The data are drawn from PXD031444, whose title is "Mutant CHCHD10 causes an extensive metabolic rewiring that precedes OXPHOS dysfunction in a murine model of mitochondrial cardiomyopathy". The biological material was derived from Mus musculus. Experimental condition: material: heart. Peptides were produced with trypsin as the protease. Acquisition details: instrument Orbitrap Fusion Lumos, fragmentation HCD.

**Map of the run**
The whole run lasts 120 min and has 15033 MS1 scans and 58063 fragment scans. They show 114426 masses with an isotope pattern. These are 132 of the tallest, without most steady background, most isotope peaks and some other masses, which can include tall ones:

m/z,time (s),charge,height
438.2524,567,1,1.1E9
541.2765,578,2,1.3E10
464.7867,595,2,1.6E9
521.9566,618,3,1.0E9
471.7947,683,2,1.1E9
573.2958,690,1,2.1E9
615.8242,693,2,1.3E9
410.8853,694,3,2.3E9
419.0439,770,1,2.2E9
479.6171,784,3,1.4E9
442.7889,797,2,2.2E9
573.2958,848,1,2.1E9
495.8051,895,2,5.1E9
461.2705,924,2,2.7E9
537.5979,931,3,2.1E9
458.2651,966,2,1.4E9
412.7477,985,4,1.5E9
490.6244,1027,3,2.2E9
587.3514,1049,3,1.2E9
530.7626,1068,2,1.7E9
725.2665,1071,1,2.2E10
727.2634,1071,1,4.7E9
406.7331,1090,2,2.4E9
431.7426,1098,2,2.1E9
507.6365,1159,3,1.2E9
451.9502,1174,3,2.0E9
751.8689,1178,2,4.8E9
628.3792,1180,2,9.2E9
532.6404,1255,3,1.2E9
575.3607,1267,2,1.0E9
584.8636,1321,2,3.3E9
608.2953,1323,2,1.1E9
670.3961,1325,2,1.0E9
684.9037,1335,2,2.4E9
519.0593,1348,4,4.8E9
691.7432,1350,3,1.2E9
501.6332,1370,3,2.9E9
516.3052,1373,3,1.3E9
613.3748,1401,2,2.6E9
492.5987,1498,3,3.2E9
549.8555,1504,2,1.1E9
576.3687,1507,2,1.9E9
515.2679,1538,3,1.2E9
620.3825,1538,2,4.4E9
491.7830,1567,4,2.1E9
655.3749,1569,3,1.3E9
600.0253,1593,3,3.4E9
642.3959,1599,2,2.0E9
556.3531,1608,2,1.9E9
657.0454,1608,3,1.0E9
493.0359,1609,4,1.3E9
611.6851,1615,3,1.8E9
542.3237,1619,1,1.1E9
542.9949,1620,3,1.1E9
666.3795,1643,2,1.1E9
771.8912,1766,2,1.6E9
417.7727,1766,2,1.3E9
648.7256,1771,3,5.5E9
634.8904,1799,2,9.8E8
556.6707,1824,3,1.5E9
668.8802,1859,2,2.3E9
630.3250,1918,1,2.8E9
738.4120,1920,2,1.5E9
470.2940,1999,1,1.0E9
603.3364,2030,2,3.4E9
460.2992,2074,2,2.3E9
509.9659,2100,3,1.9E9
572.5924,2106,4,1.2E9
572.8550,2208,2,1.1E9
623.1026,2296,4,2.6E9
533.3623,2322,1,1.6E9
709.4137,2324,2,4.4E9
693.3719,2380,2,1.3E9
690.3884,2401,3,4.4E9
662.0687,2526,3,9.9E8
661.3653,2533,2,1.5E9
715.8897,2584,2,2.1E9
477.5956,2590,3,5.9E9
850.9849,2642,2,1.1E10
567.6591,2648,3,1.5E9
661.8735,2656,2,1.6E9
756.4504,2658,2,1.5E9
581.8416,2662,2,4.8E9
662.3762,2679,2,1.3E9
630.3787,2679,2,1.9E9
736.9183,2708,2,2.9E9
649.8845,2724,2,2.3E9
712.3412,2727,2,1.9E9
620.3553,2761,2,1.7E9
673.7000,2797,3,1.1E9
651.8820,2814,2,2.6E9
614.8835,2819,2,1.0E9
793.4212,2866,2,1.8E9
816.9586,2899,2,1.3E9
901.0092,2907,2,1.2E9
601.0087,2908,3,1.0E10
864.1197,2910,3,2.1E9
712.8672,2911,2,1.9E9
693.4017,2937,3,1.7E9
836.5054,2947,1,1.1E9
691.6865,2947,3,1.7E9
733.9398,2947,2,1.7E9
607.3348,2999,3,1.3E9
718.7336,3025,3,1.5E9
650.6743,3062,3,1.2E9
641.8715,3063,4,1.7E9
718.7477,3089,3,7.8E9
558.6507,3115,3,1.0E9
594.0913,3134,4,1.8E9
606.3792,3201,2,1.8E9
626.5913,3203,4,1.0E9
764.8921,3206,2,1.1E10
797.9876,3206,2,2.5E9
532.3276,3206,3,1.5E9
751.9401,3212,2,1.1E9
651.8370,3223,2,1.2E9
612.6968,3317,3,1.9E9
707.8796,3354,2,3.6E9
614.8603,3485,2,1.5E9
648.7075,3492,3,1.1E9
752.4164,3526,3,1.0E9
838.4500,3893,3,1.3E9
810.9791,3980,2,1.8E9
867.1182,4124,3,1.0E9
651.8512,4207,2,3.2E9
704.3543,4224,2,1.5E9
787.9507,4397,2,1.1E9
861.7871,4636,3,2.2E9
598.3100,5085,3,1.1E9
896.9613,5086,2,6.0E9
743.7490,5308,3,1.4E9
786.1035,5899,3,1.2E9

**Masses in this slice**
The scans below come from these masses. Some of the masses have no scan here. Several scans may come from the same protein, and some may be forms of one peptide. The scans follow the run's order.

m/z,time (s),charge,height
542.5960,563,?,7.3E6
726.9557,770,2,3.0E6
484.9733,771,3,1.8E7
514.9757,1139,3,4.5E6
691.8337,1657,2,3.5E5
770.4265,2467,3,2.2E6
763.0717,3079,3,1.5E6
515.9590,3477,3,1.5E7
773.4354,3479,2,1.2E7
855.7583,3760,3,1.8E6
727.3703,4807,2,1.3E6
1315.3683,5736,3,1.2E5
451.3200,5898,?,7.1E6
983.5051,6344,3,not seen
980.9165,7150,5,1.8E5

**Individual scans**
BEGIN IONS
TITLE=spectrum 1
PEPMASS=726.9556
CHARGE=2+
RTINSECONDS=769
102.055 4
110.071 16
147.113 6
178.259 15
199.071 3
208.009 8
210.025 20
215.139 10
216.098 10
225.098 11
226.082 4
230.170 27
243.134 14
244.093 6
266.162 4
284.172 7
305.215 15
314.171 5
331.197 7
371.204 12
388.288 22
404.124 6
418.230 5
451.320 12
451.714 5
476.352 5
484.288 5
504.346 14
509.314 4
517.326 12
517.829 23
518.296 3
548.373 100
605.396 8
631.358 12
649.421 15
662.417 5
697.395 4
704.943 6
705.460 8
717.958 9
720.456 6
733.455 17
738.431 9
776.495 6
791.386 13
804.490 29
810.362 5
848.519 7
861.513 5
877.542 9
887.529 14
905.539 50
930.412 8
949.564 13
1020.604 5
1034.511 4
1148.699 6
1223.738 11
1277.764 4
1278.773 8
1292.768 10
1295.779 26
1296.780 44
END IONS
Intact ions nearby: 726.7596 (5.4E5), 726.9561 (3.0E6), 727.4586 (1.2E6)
Labelled peaks: 451.32: y1 | 548.37: y2 | 649.42: y3 | 720.46: y4 | 848.52: y6 | 949.56: y7 | 1020.60: y8 | 504.35: b2 | 605.40: b3 | 662.42: b4 | 733.46: b5 | 804.49: b6 | 905.54: b7 | 887.53: b7-H2O | 476.35: a2 | 705.46: a5 | 776.50: a6 | 877.54: a7 | 717.96: precursor-H2O^2 | 305.22: cleaved tag
Top candidate: K[TMTpro]ATGAATPK[TMTpro] (confidence 0.85); [TMTpro]-KATGAATPK[TMTpro] (confidence 0.10)
The fragments leave the site open.
From: Histone H1.2 (H1-2, P15864) (or a close relative)

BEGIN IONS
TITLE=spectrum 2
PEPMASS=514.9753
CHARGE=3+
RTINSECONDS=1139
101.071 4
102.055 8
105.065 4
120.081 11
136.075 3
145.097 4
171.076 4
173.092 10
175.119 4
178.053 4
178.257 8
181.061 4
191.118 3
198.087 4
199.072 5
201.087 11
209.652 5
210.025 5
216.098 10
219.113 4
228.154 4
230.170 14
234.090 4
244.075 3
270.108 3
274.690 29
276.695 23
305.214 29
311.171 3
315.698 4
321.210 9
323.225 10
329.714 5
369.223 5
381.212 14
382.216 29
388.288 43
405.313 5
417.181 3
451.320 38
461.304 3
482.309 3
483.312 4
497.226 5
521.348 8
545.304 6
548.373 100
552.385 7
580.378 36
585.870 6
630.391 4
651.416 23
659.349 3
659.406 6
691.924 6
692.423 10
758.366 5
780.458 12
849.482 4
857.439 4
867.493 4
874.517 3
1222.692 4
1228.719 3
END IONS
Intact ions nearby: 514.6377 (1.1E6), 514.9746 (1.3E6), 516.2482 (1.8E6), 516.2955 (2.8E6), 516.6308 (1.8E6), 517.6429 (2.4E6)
Labelled peaks: 451.32: y1 | 548.37: y2 | 274.69: y2^2 | 580.38: b2 | 651.42: b3 | 780.46: b4 | 867.49: b5 | 659.41: y3-NH3 | 382.22: b4-NH3^2 | 849.48: b5-H2O | 405.31: a1 | 552.39: a2 | 173.09: internal-AE-CO | 191.12: internal-FA-CO | 198.09: internal-SQ-H2O | 201.09: internal-AE | 216.10: internal-SQ | 219.11: internal-FA | 101.07: immonium Q | 102.06: immonium E | 120.08: immonium F | 305.21: cleaved tag
Top candidate: K[TMTpro]FAESQPK[TMTpro] (confidence 0.90)
From: Elongation factor 1-gamma (Eef1g, Q9D8N0)

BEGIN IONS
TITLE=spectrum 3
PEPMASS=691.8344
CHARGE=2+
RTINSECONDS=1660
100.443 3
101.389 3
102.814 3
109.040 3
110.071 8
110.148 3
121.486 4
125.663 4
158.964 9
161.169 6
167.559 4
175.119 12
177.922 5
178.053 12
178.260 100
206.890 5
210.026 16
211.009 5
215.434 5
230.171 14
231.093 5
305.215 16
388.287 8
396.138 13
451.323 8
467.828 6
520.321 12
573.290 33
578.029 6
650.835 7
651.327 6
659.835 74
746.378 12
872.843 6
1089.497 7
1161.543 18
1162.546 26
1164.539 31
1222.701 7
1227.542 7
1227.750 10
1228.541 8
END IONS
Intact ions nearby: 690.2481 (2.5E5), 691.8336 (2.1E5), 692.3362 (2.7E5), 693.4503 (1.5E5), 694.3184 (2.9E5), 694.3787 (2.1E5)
Labelled peaks: none made
Top candidate: unidentified

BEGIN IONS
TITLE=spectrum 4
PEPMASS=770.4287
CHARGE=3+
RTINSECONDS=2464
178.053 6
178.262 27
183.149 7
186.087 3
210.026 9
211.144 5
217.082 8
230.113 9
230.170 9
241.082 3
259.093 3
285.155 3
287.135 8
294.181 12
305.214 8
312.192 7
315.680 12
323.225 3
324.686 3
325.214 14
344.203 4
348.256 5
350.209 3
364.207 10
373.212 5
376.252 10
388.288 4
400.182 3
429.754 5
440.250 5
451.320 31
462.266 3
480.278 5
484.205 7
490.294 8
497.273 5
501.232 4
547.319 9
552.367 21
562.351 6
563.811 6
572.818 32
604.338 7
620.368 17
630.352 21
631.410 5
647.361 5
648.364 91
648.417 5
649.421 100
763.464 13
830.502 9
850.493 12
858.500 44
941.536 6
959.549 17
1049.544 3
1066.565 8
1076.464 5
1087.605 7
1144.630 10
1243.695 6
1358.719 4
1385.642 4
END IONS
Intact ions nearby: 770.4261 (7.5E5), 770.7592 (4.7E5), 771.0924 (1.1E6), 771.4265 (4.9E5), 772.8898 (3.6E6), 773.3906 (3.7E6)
Labelled peaks: 451.32: y1 | 552.37: y2 | 649.42: y3 | 325.21: y3^2 | 763.46: y4 | 850.49: y5 | 1066.57: y7 | 376.25: b1 | 490.29: b2 | 547.32: b3 | 648.36: b4 | 858.50: b6 | 959.55: b7 | 1087.61: b8 | 1144.63: b9 | 1243.70: b10 | 1358.72: b11 | 631.41: y3-H2O | 1049.54: y7-NH3 | 630.35: b4-H2O | 941.54: b7-H2O | 348.26: a1 | 620.37: a4 | 830.50: a6 | 183.15: internal-PI-CO | 186.09: internal-QG | 211.14: internal-PI | 217.08: internal-DT | 230.11: internal-TQ | 285.16: internal-QGV | 287.14: internal-TQG | 294.18: internal-TPI-H2O | 312.19: internal-TPI | 400.18: internal-QGVD | 440.25: internal-PITQ | 497.27: internal-PITQG | 305.21: cleaved tag
Top candidate: [TMTpro]-ANGTPITQGVDTSNPTK[TMTpro] (confidence 0.99)
From: Ig lambda-2 chain C region (Iglc2, P01844) (or a close relative)

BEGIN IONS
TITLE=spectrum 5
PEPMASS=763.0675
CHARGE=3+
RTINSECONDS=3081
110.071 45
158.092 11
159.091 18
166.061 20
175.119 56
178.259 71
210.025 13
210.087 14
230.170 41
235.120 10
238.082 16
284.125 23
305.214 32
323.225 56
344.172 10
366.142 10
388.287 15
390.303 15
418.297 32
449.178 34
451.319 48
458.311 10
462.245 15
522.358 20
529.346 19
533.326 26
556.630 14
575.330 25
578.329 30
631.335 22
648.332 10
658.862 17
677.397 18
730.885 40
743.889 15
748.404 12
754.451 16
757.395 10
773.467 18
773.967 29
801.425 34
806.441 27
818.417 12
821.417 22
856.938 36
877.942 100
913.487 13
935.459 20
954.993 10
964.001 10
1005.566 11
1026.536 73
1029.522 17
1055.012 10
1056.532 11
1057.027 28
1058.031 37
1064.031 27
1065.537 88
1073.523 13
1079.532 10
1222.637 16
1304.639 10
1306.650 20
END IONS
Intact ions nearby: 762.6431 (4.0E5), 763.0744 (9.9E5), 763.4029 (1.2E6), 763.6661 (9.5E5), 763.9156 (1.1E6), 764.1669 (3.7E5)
Labelled peaks: 175.12: y1 | 462.25: y3 | 575.33: y4 | 801.43: y6 | 1026.54: y8 | 877.94: y14^2 | 935.46: y15^2 | 418.30: b1 | 533.33: b2 | 821.42: b4 | 631.34: b8^2 | 743.89: b10^2 | 856.94: b12^2 | 913.49: b13^2 | 964.00: b14^2 | 158.09: y1-NH3 | 344.17: y2-NH3 | 1222.64: y10-NH3 | 954.99: b14-H2O^2 | 390.30: a1 | 757.40: precursor-NH3^3 | 159.09: immonium W | 305.21: cleaved tag
Top candidate: [TMTpro]-LDC[Carbamidomethyl]QVQGRPQPEITWR (confidence 0.99)
From: Neural cell adhesion molecule L1 (L1, Q9QYQ7)

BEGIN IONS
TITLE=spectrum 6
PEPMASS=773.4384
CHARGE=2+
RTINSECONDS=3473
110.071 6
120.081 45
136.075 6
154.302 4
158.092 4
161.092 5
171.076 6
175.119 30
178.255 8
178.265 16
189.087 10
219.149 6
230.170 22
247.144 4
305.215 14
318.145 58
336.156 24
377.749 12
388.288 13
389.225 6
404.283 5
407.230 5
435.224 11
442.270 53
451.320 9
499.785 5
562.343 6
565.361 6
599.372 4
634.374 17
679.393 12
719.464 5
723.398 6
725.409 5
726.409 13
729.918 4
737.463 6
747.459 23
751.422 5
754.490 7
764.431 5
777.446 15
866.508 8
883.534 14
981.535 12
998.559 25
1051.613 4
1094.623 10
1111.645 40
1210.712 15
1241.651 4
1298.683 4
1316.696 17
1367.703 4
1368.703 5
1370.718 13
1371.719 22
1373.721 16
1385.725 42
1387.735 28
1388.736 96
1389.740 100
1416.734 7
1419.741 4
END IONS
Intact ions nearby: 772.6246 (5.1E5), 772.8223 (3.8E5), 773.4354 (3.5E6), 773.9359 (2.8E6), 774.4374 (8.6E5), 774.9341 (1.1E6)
Labelled peaks: 175.12: y1 | 754.49: y3 | 883.53: y4 | 998.56: y5 | 499.79: y5^2 | 1111.65: y6 | 1210.71: y7 | 679.39: y8^2 | 729.92: y9^2 | 189.09: b2 | 336.16: b3 | 435.22: b4 | 158.09: y1-NH3 | 737.46: y3-NH3 | 866.51: y4-NH3 | 981.54: y5-NH3 | 1094.62: y6-NH3 | 171.08: b2-H2O | 318.15: b3-H2O | 161.09: a2 | 407.23: a4 | 764.43: precursor-H2O^2 | 120.08: immonium F | 305.22: cleaved tag
Top candidate: STFVLDEFK[TMTpro]R (confidence 0.99)
From: Elongation factor 1-gamma (Eef1g, Q9D8N0)

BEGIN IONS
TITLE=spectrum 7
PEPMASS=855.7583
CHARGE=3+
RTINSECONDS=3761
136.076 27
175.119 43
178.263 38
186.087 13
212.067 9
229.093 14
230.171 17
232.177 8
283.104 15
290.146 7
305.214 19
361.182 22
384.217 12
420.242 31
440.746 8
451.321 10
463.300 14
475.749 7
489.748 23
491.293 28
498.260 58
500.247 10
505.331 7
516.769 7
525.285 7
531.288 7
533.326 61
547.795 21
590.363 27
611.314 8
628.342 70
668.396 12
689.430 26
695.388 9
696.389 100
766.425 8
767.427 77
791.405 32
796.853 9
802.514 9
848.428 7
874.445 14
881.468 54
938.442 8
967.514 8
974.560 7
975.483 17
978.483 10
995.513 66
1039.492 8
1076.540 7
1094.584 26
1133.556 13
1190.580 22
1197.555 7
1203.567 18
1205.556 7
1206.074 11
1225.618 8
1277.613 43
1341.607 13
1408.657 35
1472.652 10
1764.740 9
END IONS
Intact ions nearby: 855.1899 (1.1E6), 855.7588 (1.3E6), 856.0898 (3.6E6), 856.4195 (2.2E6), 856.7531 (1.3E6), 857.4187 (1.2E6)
Labelled peaks: none made
Top candidate: not identified

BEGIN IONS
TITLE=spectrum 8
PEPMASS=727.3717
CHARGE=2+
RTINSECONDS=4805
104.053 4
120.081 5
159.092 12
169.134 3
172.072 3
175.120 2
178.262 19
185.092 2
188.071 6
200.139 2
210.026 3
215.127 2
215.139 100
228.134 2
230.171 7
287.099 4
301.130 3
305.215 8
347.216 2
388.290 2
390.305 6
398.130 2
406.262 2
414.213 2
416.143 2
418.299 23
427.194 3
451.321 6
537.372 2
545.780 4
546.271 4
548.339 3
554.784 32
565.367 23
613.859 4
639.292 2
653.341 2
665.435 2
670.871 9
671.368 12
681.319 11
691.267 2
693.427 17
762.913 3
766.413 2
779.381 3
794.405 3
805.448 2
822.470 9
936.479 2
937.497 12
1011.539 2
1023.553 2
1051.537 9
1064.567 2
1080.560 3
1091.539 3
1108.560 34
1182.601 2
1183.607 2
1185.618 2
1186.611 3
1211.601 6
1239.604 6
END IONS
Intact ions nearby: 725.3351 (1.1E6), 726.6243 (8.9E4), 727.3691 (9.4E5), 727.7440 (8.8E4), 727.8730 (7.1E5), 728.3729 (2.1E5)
Labelled peaks: 215.14: y2 | 418.30: b1 | 565.37: b2 | 693.43: b3 | 822.47: b4 | 937.50: b5 | 1051.54: b6 | 1108.56: b7 | 1239.60: b8 | 805.45: b4-NH3 | 1091.54: b7-NH3 | 390.31: a1 | 537.37: a2 | 665.44: a3 | 1080.56: a7 | 1211.60: a8 | 172.07: internal-NG | 287.10: internal-DNG | 416.14: internal-EDNG | 104.05: immonium M | 120.08: immonium F | 305.22: cleaved tag
Top candidate: [TMTpro]-LFQEDNGMPV (confidence 0.99)
From: Cytochrome c oxidase subunit 7A2, mitochondrial (Cox7a2, P48771)

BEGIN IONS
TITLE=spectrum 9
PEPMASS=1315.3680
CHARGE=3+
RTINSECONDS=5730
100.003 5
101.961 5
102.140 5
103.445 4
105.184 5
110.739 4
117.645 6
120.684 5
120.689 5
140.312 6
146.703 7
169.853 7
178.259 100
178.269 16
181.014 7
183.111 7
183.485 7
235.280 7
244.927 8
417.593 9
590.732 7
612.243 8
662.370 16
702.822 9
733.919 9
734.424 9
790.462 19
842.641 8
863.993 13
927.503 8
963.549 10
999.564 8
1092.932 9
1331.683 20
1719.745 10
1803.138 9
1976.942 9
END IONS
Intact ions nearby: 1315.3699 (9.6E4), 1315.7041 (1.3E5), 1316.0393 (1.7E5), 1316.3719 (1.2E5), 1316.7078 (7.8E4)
Labelled peaks: 1331.68: y13 | 662.37: b3 | 733.92: b8^2 | 790.46: b9^2 | 863.99: b10^2 | 963.55: b12^2 | 734.42: b8^2+i
Top candidate: [TMTpro]-LEDK[TMTpro]VSGELFAQAPVEQYPGIAVETVTDSSR (confidence 0.60)
From: Adaptin ear-binding coat-associated protein 1 (Necap1, Q9CR95), if the peptide is right

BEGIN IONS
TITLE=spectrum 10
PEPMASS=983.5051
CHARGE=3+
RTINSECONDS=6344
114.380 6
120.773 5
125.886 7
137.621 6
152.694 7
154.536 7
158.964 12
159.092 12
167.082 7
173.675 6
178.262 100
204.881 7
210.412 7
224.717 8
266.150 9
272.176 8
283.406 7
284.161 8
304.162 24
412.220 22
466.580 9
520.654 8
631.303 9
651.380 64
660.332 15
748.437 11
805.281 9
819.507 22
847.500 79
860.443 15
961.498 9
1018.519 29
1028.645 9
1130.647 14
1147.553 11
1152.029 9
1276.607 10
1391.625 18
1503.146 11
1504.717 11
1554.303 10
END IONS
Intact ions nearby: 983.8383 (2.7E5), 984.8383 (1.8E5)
Labelled peaks: 304.16: y2 | 660.33: y5 | 860.44: y7 | 961.50: y8 | 1018.52: y9 | 1147.55: y10 | 1276.61: y11 | 1391.63: y12 | 1504.72: y13 | 651.38: b4 | 748.44: b5 | 847.50: b6 | 1130.65: b9 | 819.51: a6 | 266.15: internal-VPS-H2O | 284.16: internal-VPS | 412.22: internal-PSVQ | 159.09: immonium W
Top candidate: [TMTpro]-AFGAPVPSVQWLDEEGTTVLQDER (confidence 0.99)
From: Neural cell adhesion molecule L1 (L1, Q9QYQ7)

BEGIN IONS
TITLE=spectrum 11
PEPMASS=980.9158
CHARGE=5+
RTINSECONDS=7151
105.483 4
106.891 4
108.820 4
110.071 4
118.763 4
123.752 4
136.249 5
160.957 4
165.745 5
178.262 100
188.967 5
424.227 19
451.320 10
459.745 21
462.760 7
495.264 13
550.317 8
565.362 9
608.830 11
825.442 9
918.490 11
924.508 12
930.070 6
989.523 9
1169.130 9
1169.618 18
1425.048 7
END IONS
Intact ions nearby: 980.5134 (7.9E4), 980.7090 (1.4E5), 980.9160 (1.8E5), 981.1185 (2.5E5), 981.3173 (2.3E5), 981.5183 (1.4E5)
Labelled peaks: 451.32: y1 | 565.36: y2 | 1169.13: y18^2 | 550.32: b3 | 918.49: b7 | 989.52: b8 | 110.07: immonium H
Top candidate: [TMTpro]-GSTPEAAAQVVQWVSFADSDIVPPASTWVFPTLGIMHHNK[TMTpro] selected as M+1 (confidence 0.55)
From: Elongation factor 1-gamma (Eef1g, Q9D8N0), if the peptide is right

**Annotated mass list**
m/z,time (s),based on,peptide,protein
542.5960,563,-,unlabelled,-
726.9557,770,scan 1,K[TMTpro]ATGAATPK[TMTpro] (site uncertain),H1-2 (or a close relative)
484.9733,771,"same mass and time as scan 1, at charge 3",K[TMTpro]ATGAATPK[TMTpro] (site uncertain),H1-2 (or a close relative)
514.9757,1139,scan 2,K[TMTpro]FAESQPK[TMTpro],Eef1g
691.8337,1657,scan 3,unlabelled,-
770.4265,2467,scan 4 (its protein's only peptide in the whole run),[TMTpro]-ANGTPITQGVDTSNPTK[TMTpro],Iglc2 (or a close relative) (rests on one peptide)
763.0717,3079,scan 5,[TMTpro]-LDC[Carbamidomethyl]QVQGRPQPEITWR,Neural cell adhesion molecule L1 (Q9QYQ7)
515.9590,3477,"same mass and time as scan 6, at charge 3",STFVLDEFK[TMTpro]R,Eef1g
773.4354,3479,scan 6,STFVLDEFK[TMTpro]R,Eef1g
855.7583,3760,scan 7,unlabelled,-
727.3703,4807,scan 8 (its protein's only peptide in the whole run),[TMTpro]-LFQEDNGMPV,Cox7a2 (rests on one peptide)
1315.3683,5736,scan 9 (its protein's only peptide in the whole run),[TMTpro]-LEDK[TMTpro]VSGELFAQAPVEQYPGIAVETVTDSSR (uncertain),"Necap1, if the peptide is right (rests on one peptide)"
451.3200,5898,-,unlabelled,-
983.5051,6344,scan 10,[TMTpro]-AFGAPVPSVQWLDEEGTTVLQDER,Neural cell adhesion molecule L1 (Q9QYQ7)
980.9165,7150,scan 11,[TMTpro]-GSTPEAAAQVVQWVSFADSDIVPPASTWVFPTLGIMHHNK[TMTpro] selected as M+1 (uncertain),"Eef1g, if the peptide is right"

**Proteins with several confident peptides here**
- Scans 2 and 6: 2 peptides of Elongation factor 1-gamma (Eef1g, Q9D8N0). These scans cover residues 220-227 and 286-295 of its 437 residues. Scan 11 may belong here too.
- Scans 5 and 10: 2 peptides of Neural cell adhesion molecule L1 (L1, Q9QYQ7). These scans cover residues 351-366 and 449-472 of its 538 residues.